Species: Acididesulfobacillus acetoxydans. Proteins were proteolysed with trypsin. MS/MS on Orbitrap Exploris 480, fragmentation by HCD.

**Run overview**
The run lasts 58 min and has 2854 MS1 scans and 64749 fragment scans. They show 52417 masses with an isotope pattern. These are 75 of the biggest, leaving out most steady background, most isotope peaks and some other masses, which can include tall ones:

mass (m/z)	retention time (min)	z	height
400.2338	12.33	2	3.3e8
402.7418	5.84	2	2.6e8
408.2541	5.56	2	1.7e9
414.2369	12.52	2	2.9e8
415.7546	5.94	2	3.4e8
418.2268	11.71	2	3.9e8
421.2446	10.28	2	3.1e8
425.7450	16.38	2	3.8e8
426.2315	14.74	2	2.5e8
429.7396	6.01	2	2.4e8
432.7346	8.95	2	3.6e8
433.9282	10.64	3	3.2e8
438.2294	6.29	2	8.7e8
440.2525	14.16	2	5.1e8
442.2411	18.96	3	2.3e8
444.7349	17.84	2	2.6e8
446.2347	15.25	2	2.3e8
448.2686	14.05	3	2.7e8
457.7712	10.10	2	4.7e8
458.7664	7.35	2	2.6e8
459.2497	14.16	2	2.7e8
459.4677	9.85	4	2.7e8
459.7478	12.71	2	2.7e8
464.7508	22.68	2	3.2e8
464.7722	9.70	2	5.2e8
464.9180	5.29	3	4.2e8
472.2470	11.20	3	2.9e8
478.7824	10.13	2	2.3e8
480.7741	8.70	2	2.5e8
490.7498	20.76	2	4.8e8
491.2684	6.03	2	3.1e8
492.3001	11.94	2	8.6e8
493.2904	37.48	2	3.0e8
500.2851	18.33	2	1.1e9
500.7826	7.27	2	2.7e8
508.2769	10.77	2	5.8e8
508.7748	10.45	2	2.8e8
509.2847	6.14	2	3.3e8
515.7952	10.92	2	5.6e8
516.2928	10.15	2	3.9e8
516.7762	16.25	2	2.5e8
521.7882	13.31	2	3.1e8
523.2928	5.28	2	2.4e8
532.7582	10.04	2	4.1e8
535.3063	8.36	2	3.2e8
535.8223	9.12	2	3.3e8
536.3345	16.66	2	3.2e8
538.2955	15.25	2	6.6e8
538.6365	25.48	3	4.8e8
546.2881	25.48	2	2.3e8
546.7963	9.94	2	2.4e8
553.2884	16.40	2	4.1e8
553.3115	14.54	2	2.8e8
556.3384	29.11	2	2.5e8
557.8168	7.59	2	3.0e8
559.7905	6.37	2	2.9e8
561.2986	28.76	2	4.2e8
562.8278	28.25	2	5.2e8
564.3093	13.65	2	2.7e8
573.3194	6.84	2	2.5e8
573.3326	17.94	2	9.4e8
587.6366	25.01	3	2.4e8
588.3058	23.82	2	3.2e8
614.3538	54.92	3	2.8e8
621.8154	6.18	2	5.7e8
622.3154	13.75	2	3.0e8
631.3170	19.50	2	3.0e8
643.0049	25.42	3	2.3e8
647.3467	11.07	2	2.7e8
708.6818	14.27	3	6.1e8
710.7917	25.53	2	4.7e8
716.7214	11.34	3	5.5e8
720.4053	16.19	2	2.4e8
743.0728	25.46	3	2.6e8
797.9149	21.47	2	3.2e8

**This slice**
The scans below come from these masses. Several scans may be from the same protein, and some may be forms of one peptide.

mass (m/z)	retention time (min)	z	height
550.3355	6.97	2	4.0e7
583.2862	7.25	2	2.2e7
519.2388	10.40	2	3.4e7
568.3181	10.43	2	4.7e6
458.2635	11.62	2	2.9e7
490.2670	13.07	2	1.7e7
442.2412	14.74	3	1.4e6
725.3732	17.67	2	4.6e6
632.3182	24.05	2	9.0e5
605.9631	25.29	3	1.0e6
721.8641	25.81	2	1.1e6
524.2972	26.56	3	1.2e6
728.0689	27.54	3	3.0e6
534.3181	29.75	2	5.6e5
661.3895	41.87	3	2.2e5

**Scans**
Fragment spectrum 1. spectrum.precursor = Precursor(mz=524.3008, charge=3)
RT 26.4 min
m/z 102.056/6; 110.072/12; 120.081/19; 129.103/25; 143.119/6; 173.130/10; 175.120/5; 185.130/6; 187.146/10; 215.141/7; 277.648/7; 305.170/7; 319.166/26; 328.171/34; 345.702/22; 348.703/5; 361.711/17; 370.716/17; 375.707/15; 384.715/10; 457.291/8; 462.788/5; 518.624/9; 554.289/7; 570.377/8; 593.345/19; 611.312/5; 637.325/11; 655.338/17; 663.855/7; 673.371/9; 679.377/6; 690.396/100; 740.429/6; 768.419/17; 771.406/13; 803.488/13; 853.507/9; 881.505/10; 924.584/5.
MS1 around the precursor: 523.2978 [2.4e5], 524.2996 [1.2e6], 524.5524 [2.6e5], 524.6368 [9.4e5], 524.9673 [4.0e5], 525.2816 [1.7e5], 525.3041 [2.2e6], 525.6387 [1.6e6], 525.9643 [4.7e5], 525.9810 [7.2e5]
ID: RPYHTIIPGFLTR
Chance of being right: 99%
What each peak is:
m/z 102.056/6 unassigned; 110.072/12 immonium H; 120.081/19 immonium F; 129.103/25 unassigned; 143.119/6 unassigned; 173.130/10 unassigned; 175.120/5 y1; 185.130/6 unassigned; 187.146/10 int. TI-CO; 215.141/7 int. TI; 277.648/7 b4(2+); 305.170/7 unassigned; 319.166/26 b5-H2O(2+); 328.171/34 b5(2+); 345.702/22 y6(2+); 348.703/5 unassigned; 361.711/17 unassigned; 370.716/17 unassigned; 375.707/15 b6-H2O(2+); 384.715/10 b6(2+); 457.291/8 unassigned; 462.788/5 unassigned; 518.624/9 precursor-NH3(3+); 554.289/7 b4; 570.377/8 unassigned; 593.345/19 y5; 611.312/5 unassigned; 637.325/11 b5-H2O; 655.338/17 b5; 663.855/7 unassigned; 673.371/9 y6-NH3; 679.377/6 unassigned; 690.396/100 y6; 740.429/6 a6; 768.419/17 b6; 771.406/13 unassigned; 803.488/13 y7; 853.507/9 a7; 881.505/10 b7; 924.584/5 unassigned.

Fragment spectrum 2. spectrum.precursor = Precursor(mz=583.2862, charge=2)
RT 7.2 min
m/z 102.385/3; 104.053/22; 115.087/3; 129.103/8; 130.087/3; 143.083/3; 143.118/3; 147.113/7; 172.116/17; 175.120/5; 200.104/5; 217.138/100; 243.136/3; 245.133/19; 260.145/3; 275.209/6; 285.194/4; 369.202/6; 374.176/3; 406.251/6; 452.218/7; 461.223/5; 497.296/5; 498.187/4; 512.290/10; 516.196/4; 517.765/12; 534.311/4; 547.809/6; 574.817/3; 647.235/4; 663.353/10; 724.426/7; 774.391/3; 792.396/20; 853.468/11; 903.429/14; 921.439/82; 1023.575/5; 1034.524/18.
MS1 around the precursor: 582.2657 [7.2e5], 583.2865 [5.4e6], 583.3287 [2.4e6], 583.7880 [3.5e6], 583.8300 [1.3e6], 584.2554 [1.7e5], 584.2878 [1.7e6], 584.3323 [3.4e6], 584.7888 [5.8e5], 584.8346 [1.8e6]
ID: MIEEEQMKK
Chance of being right: 99%
What each peak is:
m/z 102.385/3 unassigned; 104.053/22 immonium M; 115.087/3 unassigned; 129.103/8 y1-H2O; 130.087/3 y1-NH3; 143.083/3 unassigned; 143.118/3 unassigned; 147.113/7 y1; 172.116/17 unassigned; 175.120/5 unassigned; 200.104/5 unassigned; 217.138/100 a2; 243.136/3 int. IE; 245.133/19 b2; 260.145/3 int. MK; 275.209/6 y2; 285.194/4 unassigned; 369.202/6 unassigned; 374.176/3 b3; 406.251/6 y3; 452.218/7 y7-H2O(2+); 461.223/5 y7(2+); 497.296/5 unassigned; 498.187/4 unassigned; 512.290/10 unassigned; 516.196/4 int. EEEQ; 517.765/12 y8(2+); 534.311/4 y4; 547.809/6 unassigned; 574.817/3 unassigned; 647.235/4 unassigned; 663.353/10 y5; 724.426/7 unassigned; 774.391/3 y6-H2O; 792.396/20 y6; 853.468/11 unassigned; 903.429/14 y7-H2O; 921.439/82 y7; 1023.575/5 unassigned; 1034.524/18 y8.

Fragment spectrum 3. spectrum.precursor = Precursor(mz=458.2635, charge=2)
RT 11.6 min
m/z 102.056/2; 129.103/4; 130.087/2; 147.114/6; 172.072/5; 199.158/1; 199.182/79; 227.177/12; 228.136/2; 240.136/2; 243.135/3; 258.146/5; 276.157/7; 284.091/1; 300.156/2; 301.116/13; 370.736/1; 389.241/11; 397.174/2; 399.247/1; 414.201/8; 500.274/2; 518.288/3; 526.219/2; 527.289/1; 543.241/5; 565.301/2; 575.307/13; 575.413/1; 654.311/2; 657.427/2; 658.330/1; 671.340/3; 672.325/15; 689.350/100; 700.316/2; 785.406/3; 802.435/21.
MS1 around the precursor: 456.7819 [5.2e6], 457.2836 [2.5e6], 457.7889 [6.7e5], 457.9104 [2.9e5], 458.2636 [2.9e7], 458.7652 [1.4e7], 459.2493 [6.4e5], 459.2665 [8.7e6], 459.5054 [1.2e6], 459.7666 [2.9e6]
ID: LINGELEK
Chance of being right: 99%
What each peak is:
m/z 102.056/2 immonium E; 129.103/4 y1-H2O; 130.087/2 y1-NH3; 147.114/6 y1; 172.072/5 int. NG; 199.158/1 unassigned; 199.182/79 a2; 227.177/12 b2; 228.136/2 int. IN; 240.136/2 unassigned; 243.135/3 int. EL; 258.146/5 y2-H2O; 276.157/7 y2; 284.091/1 unassigned; 300.156/2 int. GEL; 301.116/13 int. NGE; 370.736/1 unassigned; 389.241/11 y3; 397.174/2 unassigned; 399.247/1 unassigned; 414.201/8 int. INGE; 500.274/2 y4-H2O; 518.288/3 y4; 526.219/2 unassigned; 527.289/1 b5; 543.241/5 unassigned; 565.301/2 unassigned; 575.307/13 y5; 575.413/1 unassigned; 654.311/2 unassigned; 657.427/2 unassigned; 658.330/1 unassigned; 671.340/3 y6-H2O; 672.325/15 y6-NH3; 689.350/100 y6; 700.316/2 unassigned; 785.406/3 y7-NH3; 802.435/21 y7.

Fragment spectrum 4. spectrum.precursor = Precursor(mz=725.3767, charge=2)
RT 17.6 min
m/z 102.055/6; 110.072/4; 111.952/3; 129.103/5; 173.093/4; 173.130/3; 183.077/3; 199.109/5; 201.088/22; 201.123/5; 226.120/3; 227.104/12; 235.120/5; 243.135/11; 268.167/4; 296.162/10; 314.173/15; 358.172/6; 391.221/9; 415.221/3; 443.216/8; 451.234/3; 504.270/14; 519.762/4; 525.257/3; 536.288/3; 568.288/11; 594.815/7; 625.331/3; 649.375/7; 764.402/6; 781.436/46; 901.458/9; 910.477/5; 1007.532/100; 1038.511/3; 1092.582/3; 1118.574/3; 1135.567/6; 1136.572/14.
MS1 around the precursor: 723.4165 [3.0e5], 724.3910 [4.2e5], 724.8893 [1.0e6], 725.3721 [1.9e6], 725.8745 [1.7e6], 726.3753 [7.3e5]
ID: EALEPEPGRLPQGG
Chance of being right: 90%
What each peak is:
m/z 102.055/6 a1; 110.072/4 unassigned; 111.952/3 unassigned; 129.103/5 unassigned; 173.093/4 a2; 173.130/3 unassigned; 183.077/3 b2-H2O; 199.109/5 int. EP-CO; 201.088/22 b2; 201.123/5 unassigned; 226.120/3 int. PQ; 227.104/12 int. EP; 235.120/5 unassigned; 243.135/11 int. LE; 268.167/4 unassigned; 296.162/10 b3-H2O; 314.173/15 b3; 358.172/6 y4; 391.221/9 y8(2+); 415.221/3 a4; 443.216/8 b4; 451.234/3 unassigned; 504.270/14 y10(2+); 519.762/4 unassigned; 525.257/3 unassigned; 536.288/3 unassigned; 568.288/11 unassigned; 594.815/7 unassigned; 625.331/3 y12(2+); 649.375/7 unassigned; 764.402/6 y8-NH3; 781.436/46 y8; 901.458/9 unassigned; 910.477/5 y9; 1007.532/100 y10; 1038.511/3 unassigned; 1092.582/3 b10; 1118.574/3 y11-H2O; 1135.567/6 unassigned; 1136.572/14 y11.

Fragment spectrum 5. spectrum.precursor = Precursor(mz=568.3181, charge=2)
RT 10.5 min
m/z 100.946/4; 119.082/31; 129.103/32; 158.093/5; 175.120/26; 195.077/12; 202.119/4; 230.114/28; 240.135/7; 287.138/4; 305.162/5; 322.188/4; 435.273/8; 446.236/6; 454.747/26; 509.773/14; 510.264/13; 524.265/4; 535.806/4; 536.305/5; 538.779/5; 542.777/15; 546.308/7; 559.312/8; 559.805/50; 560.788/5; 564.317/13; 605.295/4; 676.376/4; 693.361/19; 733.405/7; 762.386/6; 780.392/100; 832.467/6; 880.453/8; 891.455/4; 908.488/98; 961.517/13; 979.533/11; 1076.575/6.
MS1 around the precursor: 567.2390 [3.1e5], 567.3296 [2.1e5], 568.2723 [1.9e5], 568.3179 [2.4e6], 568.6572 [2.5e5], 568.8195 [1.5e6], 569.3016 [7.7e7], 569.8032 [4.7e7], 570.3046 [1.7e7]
ID: RVTYGVGVER
Chance of being right: 99%
What each peak is:
m/z 100.946/4 unassigned; 119.082/31 unassigned; 129.103/32 unassigned; 158.093/5 y1-NH3; 175.120/26 y1; 195.077/12 unassigned; 202.119/4 unassigned; 230.114/28 unassigned; 240.135/7 unassigned; 287.138/4 y2-NH3; 305.162/5 unassigned; 322.188/4 unassigned; 435.273/8 unassigned; 446.236/6 unassigned; 454.747/26 unassigned; 509.773/14 unassigned; 510.264/13 unassigned; 524.265/4 unassigned; 535.806/4 unassigned; 536.305/5 unassigned; 538.779/5 unassigned; 542.777/15 unassigned; 546.308/7 unassigned; 559.312/8 y5; 559.805/50 precursor-NH3(2+); 560.788/5 unassigned; 564.317/13 unassigned; 605.295/4 unassigned; 676.376/4 b6; 693.361/19 unassigned; 733.405/7 b7; 762.386/6 y7-NH3; 780.392/100 unassigned; 832.467/6 b8; 880.453/8 y8; 891.455/4 unassigned; 908.488/98 unassigned; 961.517/13 b9; 979.533/11 y9; 1076.575/6 unassigned.
Likely also present: TQKSEELFR/2 at m/z 569.30, with b2 (230.114); y2 (322.188); y3 (435.273); y4 (564.317); y5 (693.361); y6 (780.392); y7 (908.488)

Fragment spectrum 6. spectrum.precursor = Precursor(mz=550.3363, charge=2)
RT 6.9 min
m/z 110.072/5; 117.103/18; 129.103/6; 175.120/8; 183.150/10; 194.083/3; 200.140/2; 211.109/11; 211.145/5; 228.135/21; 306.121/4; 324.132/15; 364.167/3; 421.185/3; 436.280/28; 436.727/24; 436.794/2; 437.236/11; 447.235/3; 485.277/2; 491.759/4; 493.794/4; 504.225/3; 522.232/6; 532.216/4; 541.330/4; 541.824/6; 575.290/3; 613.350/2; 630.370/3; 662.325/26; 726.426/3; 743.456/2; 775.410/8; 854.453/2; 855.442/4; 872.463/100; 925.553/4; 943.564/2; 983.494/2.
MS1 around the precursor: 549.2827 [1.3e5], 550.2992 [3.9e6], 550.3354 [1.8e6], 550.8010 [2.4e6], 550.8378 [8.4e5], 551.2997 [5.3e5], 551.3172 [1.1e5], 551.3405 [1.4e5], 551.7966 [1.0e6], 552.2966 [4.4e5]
ID: IDKIEVARR
Chance of being right: 99%
What each peak is:
m/z 110.072/5 unassigned; 117.103/18 unassigned; 129.103/6 unassigned; 175.120/8 y1; 183.150/10 unassigned; 194.083/3 unassigned; 200.140/2 unassigned; 211.109/11 b2-H2O; 211.145/5 unassigned; 228.135/21 unassigned; 306.121/4 unassigned; 324.132/15 unassigned; 364.167/3 unassigned; 421.185/3 unassigned; 436.280/28 y7(2+); 436.727/24 unassigned; 436.794/2 unassigned; 437.236/11 unassigned; 447.235/3 unassigned; 485.277/2 y8-NH3(2+); 491.759/4 unassigned; 493.794/4 y8(2+); 504.225/3 unassigned; 522.232/6 unassigned; 532.216/4 unassigned; 541.330/4 precursor-H2O(2+); 541.824/6 precursor-NH3(2+); 575.290/3 unassigned; 613.350/2 y5-NH3; 630.370/3 y5; 662.325/26 unassigned; 726.426/3 y6-NH3; 743.456/2 y6; 775.410/8 unassigned; 854.453/2 unassigned; 855.442/4 unassigned; 872.463/100 unassigned; 925.553/4 b8; 943.564/2 unassigned; 983.494/2 unassigned.
Likely also present: VQPLSQSGQR/2 at m/z 550.30, with b2 (228.135); y4 (447.235); y5 (575.290); y6 (662.325); y7 (775.410); y8 (872.463)

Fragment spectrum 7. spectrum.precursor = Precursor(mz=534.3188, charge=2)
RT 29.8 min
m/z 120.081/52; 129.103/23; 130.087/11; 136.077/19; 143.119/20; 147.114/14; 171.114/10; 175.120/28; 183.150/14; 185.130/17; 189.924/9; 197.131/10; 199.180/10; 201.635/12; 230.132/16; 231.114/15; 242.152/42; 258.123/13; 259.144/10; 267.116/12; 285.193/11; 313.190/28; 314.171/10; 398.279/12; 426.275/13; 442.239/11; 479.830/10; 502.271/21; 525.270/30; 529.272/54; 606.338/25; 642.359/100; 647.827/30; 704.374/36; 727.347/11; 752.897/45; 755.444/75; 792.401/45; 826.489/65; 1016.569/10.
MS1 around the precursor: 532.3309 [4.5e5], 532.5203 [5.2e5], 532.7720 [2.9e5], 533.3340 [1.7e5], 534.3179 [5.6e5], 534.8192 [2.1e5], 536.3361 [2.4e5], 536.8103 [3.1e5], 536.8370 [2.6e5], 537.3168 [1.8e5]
ID: AGIALLSD(-18.01)GLR
Chance of being right: 75%
Other contenders: AGIALLS(-18.01)DGLR (confidence 10%)
What each peak is, taking the likeliest candidate:
m/z 120.081/52 unassigned; 129.103/23 unassigned; 130.087/11 unassigned; 136.077/19 unassigned; 143.119/20 int. GI-CO; 147.114/14 unassigned; 171.114/10 int. GI; 175.120/28 y1; 183.150/14 unassigned; 185.130/17 int. IA; 189.924/9 unassigned; 197.131/10 unassigned; 199.180/10 unassigned; 201.635/12 unassigned; 230.132/16 unassigned; 231.114/15 unassigned; 242.152/42 b3; 258.123/13 unassigned; 259.144/10 unassigned; 267.116/12 unassigned; 285.193/11 a4; 313.190/28 b4; 314.171/10 unassigned; 398.279/12 a5; 426.275/13 b5; 442.239/11 y4; 479.830/10 unassigned; 502.271/21 unassigned; 525.270/30 unassigned; 529.272/54 y5; 606.338/25 unassigned; 642.359/100 y6; 647.827/30 unassigned; 704.374/36 unassigned; 727.347/11 unassigned; 752.897/45 unassigned; 755.444/75 y7; 792.401/45 unassigned; 826.489/65 y8; 1016.569/10 unassigned.

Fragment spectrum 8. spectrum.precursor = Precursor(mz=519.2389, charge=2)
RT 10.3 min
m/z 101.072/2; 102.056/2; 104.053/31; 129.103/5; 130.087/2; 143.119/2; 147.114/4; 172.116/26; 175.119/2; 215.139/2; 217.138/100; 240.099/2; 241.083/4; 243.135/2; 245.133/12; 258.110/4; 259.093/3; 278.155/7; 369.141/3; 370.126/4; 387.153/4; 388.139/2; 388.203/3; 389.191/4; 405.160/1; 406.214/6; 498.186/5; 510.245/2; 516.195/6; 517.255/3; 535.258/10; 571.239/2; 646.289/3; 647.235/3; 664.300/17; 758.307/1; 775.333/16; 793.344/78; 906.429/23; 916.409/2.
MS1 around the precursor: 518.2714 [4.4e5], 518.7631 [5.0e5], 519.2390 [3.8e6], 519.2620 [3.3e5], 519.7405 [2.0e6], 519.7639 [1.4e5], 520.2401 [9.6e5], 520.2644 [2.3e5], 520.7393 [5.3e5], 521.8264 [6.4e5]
Relative to scan 2, this peptide measures about 128.09 Da lighter. Shared peaks include that scan's b2 and y1. Shifted by that mass: scan 2's y3 to 278.155 (y2 here), y4 to 406.214 (y3 here), y5 to 535.258 (y4 here), y6 to 664.300 (y5 here), y7 to 793.344 (y6 here).
ID: MIEEEQMK
Chance of being right: 99%
What each peak is:
m/z 101.072/2 immonium Q; 102.056/2 immonium E; 104.053/31 immonium M; 129.103/5 y1-H2O; 130.087/2 y1-NH3; 143.119/2 unassigned; 147.114/4 y1; 172.116/26 unassigned; 175.119/2 unassigned; 215.139/2 int. IE-CO; 217.138/100 a2; 240.099/2 int. EQ-H2O; 241.083/4 int. EE-H2O; 243.135/2 int. IE; 245.133/12 b2; 258.110/4 int. EQ; 259.093/3 int. EE; 278.155/7 y2; 369.141/3 int. EEQ-H2O; 370.126/4 int. EEE-H2O; 387.153/4 int. EEQ; 388.139/2 int. EEE; 388.203/3 y3-H2O; 389.191/4 y3-NH3; 405.160/1 unassigned; 406.214/6 y3; 498.186/5 unassigned; 510.245/2 unassigned; 516.195/6 int. EEEQ; 517.255/3 unassigned; 535.258/10 y4; 571.239/2 unassigned; 646.289/3 y5-H2O; 647.235/3 unassigned; 664.300/17 y5; 758.307/1 unassigned; 775.333/16 y6-H2O; 793.344/78 y6; 906.429/23 y7; 916.409/2 unassigned.

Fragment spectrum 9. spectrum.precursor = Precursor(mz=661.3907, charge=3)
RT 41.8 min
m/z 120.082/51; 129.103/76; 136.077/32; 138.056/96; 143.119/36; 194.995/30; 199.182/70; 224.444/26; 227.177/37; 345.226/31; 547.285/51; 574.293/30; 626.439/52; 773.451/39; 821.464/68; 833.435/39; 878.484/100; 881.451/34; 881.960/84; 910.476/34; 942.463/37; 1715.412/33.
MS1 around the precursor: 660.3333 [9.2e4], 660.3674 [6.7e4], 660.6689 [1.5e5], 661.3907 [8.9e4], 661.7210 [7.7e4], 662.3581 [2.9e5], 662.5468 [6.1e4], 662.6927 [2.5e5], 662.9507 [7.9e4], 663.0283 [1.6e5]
ID: LINGELEKAGIALLSDGLR
Chance of being right: 90%
What each peak is:
m/z 120.082/51 unassigned; 129.103/76 unassigned; 136.077/32 unassigned; 138.056/96 unassigned; 143.119/36 unassigned; 194.995/30 unassigned; 199.182/70 a2; 224.444/26 unassigned; 227.177/37 b2; 345.226/31 y3; 547.285/51 y5; 574.293/30 unassigned; 626.439/52 unassigned; 773.451/39 y7; 821.464/68 y16(2+); 833.435/39 unassigned; 878.484/100 y17(2+); 881.451/34 unassigned; 881.960/84 unassigned; 910.476/34 unassigned; 942.463/37 unassigned; 1715.412/33 unassigned.

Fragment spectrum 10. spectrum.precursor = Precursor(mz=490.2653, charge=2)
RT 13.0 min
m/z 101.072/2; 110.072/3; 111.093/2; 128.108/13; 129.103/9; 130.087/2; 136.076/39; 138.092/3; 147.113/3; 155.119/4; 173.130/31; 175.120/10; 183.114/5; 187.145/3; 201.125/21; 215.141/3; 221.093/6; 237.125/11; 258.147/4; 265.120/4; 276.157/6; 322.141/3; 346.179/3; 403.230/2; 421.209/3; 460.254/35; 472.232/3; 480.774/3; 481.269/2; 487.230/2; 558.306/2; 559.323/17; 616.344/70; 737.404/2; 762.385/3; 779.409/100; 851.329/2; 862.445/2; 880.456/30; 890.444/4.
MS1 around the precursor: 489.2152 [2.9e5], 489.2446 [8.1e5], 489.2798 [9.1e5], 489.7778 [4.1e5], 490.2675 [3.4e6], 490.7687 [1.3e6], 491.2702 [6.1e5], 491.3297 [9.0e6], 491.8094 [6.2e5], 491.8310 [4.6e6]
Compared with scan 5, this peptide measures about 156.11 Da lighter. Shared peaks include that scan's y1, y5 and y8.
ID: VTYGVGVER
Chance of being right: 99%
What each peak is:
m/z 101.072/2 unassigned; 110.072/3 unassigned; 111.093/2 unassigned; 128.108/13 unassigned; 129.103/9 unassigned; 130.087/2 unassigned; 136.076/39 immonium Y; 138.092/3 unassigned; 147.113/3 unassigned; 155.119/4 unassigned; 173.130/31 a2; 175.120/10 y1; 183.114/5 b2-H2O; 187.145/3 unassigned; 201.125/21 b2; 215.141/3 unassigned; 221.093/6 int. YG; 237.125/11 int. TY-CO; 258.147/4 unassigned; 265.120/4 int. TY; 276.157/6 unassigned; 322.141/3 int. TYG; 346.179/3 b3-H2O; 403.230/2 y3; 421.209/3 b4; 460.254/35 y4; 472.232/3 unassigned; 480.774/3 unassigned; 481.269/2 unassigned; 487.230/2 unassigned; 558.306/2 unassigned; 559.323/17 y5; 616.344/70 y6; 737.404/2 unassigned; 762.385/3 y7-NH3; 779.409/100 y7; 851.329/2 unassigned; 862.445/2 y8-H2O; 880.456/30 y8; 890.444/4 unassigned.

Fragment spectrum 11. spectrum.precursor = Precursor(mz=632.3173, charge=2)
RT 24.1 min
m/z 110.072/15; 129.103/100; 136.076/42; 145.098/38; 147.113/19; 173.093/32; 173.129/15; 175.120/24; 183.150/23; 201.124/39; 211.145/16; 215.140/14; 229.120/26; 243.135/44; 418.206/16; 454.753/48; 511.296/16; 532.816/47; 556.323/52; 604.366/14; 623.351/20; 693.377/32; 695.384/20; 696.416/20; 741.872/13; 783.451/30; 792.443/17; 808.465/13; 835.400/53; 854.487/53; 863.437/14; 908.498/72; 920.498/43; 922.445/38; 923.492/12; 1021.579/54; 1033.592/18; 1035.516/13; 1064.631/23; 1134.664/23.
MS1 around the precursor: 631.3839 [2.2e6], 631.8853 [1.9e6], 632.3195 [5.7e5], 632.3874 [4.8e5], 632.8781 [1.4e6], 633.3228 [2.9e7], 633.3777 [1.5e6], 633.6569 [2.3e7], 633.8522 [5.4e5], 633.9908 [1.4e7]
ID: DLLSPAYAEER
Chance of being right: 90%
What each peak is:
m/z 110.072/15 unassigned; 129.103/100 unassigned; 136.076/42 immonium Y; 145.098/38 unassigned; 147.113/19 unassigned; 173.093/32 unassigned; 173.129/15 unassigned; 175.120/24 y1; 183.150/23 unassigned; 201.124/39 a2; 211.145/16 unassigned; 215.140/14 unassigned; 229.120/26 b2; 243.135/44 unassigned; 418.206/16 y7(2+); 454.753/48 unassigned; 511.296/16 unassigned; 532.816/47 unassigned; 556.323/52 unassigned; 604.366/14 unassigned; 623.351/20 unassigned; 693.377/32 unassigned; 695.384/20 unassigned; 696.416/20 unassigned; 741.872/13 unassigned; 783.451/30 unassigned; 792.443/17 unassigned; 808.465/13 unassigned; 835.400/53 y7; 854.487/53 unassigned; 863.437/14 unassigned; 908.498/72 unassigned; 920.498/43 unassigned; 922.445/38 unassigned; 923.492/12 unassigned; 1021.579/54 unassigned; 1033.592/18 unassigned; 1035.516/13 y9; 1064.631/23 unassigned; 1134.664/23 unassigned.
Likely also present: VTPLANLPAVNR/2 at m/z 632.88, with y5 (556.323); y7 (783.451); y8 (854.487); y10 (1064.631)

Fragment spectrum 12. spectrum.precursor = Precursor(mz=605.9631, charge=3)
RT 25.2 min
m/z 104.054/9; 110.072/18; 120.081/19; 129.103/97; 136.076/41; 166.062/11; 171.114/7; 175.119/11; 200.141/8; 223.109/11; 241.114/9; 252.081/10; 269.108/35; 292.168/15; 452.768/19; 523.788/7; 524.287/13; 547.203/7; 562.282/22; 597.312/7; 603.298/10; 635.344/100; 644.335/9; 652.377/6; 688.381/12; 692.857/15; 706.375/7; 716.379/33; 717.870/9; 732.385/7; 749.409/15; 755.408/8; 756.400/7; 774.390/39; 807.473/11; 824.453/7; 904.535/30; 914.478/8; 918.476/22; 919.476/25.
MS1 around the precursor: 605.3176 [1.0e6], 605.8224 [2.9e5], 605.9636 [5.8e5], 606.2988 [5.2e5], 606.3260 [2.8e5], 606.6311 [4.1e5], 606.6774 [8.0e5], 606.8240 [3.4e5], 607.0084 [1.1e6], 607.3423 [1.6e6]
ID: MHYDPLFYPYASRR
Chance of being right: 90%
What each peak is:
m/z 104.054/9 immonium M; 110.072/18 immonium H; 120.081/19 immonium F; 129.103/97 unassigned; 136.076/41 immonium Y; 166.062/11 unassigned; 171.114/7 unassigned; 175.119/11 y1; 200.141/8 unassigned; 223.109/11 unassigned; 241.114/9 a2; 252.081/10 unassigned; 269.108/35 b2; 292.168/15 unassigned; 452.768/19 unassigned; 523.788/7 unassigned; 524.287/13 unassigned; 547.203/7 b4; 562.282/22 y13(3+); 597.312/7 unassigned; 603.298/10 unassigned; 635.344/100 y10(2+); 644.335/9 unassigned; 652.377/6 unassigned; 688.381/12 unassigned; 692.857/15 y11(2+); 706.375/7 unassigned; 716.379/33 unassigned; 717.870/9 unassigned; 732.385/7 y6-NH3; 749.409/15 y6; 755.408/8 unassigned; 756.400/7 unassigned; 774.390/39 y12(2+); 807.473/11 unassigned; 824.453/7 unassigned; 904.535/30 unassigned; 914.478/8 unassigned; 918.476/22 unassigned; 919.476/25 unassigned.
Likely also present: M(+15.99)RIEGIPTPYLDRLK/3 at m/z 606.68, with b5 (603.298); b6 (716.379); y6 (807.473); y7 (904.535); b8 (914.478)

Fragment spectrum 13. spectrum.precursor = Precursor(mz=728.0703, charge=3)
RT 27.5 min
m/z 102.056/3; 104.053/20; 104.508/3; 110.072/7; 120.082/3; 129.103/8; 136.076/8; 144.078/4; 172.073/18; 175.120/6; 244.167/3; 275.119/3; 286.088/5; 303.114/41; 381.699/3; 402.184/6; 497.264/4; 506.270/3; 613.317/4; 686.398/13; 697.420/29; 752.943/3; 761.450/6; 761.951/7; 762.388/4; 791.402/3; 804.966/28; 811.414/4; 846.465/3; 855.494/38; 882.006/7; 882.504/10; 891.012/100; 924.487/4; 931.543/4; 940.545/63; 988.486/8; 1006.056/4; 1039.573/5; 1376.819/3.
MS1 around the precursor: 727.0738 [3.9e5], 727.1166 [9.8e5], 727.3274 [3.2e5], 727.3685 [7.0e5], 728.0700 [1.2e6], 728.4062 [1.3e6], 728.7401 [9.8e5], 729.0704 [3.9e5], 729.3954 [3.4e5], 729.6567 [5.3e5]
ID: NGMVATSQPLAAQAGLEVLRR
Chance of being right: 90%
What each peak is:
m/z 102.056/3 immonium E; 104.053/20 immonium M; 104.508/3 unassigned; 110.072/7 unassigned; 120.082/3 unassigned; 129.103/8 unassigned; 136.076/8 unassigned; 144.078/4 a2; 172.073/18 b2; 175.120/6 y1; 244.167/3 unassigned; 275.119/3 a3; 286.088/5 b3-NH3; 303.114/41 b3; 381.699/3 unassigned; 402.184/6 b4; 497.264/4 unassigned; 506.270/3 unassigned; 613.317/4 unassigned; 686.398/13 unassigned; 697.420/29 y13(2+); 752.943/3 y14-NH3(2+); 761.450/6 y14(2+); 761.951/7 y14(2+) 13C; 762.388/4 unassigned; 791.402/3 unassigned; 804.966/28 y15(2+); 811.414/4 unassigned; 846.465/3 unassigned; 855.494/38 y16(2+); 882.006/7 y17-H2O(2+); 882.504/10 y17-NH3(2+); 891.012/100 y17(2+); 924.487/4 unassigned; 931.543/4 y18-H2O(2+); 940.545/63 y18(2+); 988.486/8 unassigned; 1006.056/4 y19(2+); 1039.573/5 unassigned; 1376.819/3 y13-NH3.

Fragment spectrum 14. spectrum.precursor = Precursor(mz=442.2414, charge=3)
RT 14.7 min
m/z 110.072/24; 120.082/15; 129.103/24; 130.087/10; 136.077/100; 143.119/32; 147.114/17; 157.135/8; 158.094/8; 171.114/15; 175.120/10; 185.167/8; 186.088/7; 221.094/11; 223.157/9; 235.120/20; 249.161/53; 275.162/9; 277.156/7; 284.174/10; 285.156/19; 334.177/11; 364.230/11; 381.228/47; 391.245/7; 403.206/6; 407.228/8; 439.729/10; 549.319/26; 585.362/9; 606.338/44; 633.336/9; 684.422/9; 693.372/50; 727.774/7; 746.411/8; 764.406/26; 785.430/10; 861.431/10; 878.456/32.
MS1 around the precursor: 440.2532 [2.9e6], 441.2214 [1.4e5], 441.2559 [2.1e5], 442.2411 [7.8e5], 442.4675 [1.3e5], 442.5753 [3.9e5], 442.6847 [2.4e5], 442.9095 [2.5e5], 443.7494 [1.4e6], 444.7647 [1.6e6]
ID: LYGLNASGPAPHK
Chance of being right: 99%
What each peak is:
m/z 110.072/24 immonium H; 120.082/15 unassigned; 129.103/24 y1-H2O; 130.087/10 y1-NH3; 136.077/100 immonium Y; 143.119/32 int. GL-CO; 147.114/17 y1; 157.135/8 unassigned; 158.094/8 int. NA-CO; 171.114/15 int. GL; 175.120/10 unassigned; 185.167/8 unassigned; 186.088/7 int. NA; 221.094/11 int. YG; 223.157/9 unassigned; 235.120/20 int. PH; 249.161/53 a2; 275.162/9 y5(2+); 277.156/7 b2; 284.174/10 y2; 285.156/19 int. GLN; 334.177/11 b3; 364.230/11 unassigned; 381.228/47 y3; 391.245/7 unassigned; 403.206/6 unassigned; 407.228/8 unassigned; 439.729/10 y9(2+); 549.319/26 y5; 585.362/9 unassigned; 606.338/44 y6; 633.336/9 unassigned; 684.422/9 unassigned; 693.372/50 y7; 727.774/7 unassigned; 746.411/8 unassigned; 764.406/26 y8; 785.430/10 unassigned; 861.431/10 y9-NH3; 878.456/32 y9.

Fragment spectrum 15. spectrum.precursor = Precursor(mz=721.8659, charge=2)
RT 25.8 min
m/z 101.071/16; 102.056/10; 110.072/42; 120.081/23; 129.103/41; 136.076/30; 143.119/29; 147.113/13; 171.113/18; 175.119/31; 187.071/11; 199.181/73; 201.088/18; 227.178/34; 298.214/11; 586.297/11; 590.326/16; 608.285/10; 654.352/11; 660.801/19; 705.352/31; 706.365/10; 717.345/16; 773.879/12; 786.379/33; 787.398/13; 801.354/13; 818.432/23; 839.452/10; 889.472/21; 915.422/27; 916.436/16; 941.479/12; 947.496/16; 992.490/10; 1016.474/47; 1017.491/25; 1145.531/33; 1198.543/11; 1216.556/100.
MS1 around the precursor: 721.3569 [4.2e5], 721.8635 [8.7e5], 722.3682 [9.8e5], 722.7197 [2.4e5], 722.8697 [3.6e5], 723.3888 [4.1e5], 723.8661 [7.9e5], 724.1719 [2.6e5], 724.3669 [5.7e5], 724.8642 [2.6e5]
ID: LIAETEAETFYR
Chance of being right: 99%
What each peak is:
m/z 101.071/16 unassigned; 102.056/10 immonium E; 110.072/42 unassigned; 120.081/23 immonium F; 129.103/41 unassigned; 136.076/30 immonium Y; 143.119/29 unassigned; 147.113/13 unassigned; 171.113/18 unassigned; 175.119/31 y1; 187.071/11 unassigned; 199.181/73 a2; 201.088/18 int. AE; 227.178/34 b2; 298.214/11 b3; 586.297/11 y4; 590.326/16 unassigned; 608.285/10 unassigned; 654.352/11 unassigned; 660.801/19 unassigned; 705.352/31 unassigned; 706.365/10 unassigned; 717.345/16 unassigned; 773.879/12 unassigned; 786.379/33 y6; 787.398/13 unassigned; 801.354/13 unassigned; 818.432/23 unassigned; 839.452/10 unassigned; 889.472/21 unassigned; 915.422/27 y7; 916.436/16 unassigned; 941.479/12 unassigned; 947.496/16 unassigned; 992.490/10 unassigned; 1016.474/47 y8; 1017.491/25 unassigned; 1145.531/33 y9; 1198.543/11 y10-H2O; 1216.556/100 y10.

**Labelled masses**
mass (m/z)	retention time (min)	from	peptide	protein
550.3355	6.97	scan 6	IDKIEVARR	rplS
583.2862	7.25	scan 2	MIEEEQMKK	rplS
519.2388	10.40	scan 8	MIEEEQMK	rplS
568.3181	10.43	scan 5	RVTYGVGVER	rplS
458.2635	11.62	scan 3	LINGELEK	Anaerobic nitric oxide reductase flavorubredoxin (A0A8S0WYQ5)
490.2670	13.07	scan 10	VTYGVGVER	rplS
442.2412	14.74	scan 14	LYGLNASGPAPHK	Acylase ACY 1 (A0A8S0XVS0)
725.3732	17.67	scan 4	EALEPEPGRLPQGG	Acylase ACY 1 (A0A8S0XVS0)
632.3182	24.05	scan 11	DLLSPAYAEER	Acylase ACY 1 (A0A8S0XVS0)
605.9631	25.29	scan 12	MHYDPLFYPYASRR	Acylase ACY 1 (A0A8S0XVS0)
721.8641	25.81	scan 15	LIAETEAETFYR	Acylase ACY 1 (A0A8S0XVS0)
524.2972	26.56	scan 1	RPYHTIIPGFLTR	Acylase ACY 1 (A0A8S0XVS0)
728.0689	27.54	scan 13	NGMVATSQPLAAQAGLEVLRR	Acylase ACY 1 (A0A8S0XVS0)
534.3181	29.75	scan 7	AGIALLSD(-18.01)GLR (site uncertain)	Anaerobic nitric oxide reductase flavorubredoxin (A0A8S0WYQ5)
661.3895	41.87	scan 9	LINGELEKAGIALLSDGLR	Anaerobic nitric oxide reductase flavorubredoxin (A0A8S0WYQ5)

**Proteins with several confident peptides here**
- Scans 1, 4, 11, 12, 13, 14 and 15: 7 peptides of Acylase ACY 1 (DEACI_1130, A0A8S0XVS0). These scans cover residues 1-14, 21-41, 80-92, 207-218, 324-334, 341-354 and 413-425 of its 535 residues.
- Scans 2, 5, 6, 8 and 10: 5 peptides of Large ribosomal subunit protein bL19 (rplS, A0A8S0W4Z3). These scans cover residues 6-14, 62-71 and 80-88 of its 113 residues.
- Scans 3, 7 and 9: 3 peptides of Anaerobic nitric oxide reductase flavorubredoxin (DEACI_1566, A0A8S0WYQ5). These scans cover residues 353-371 of its 396 residues.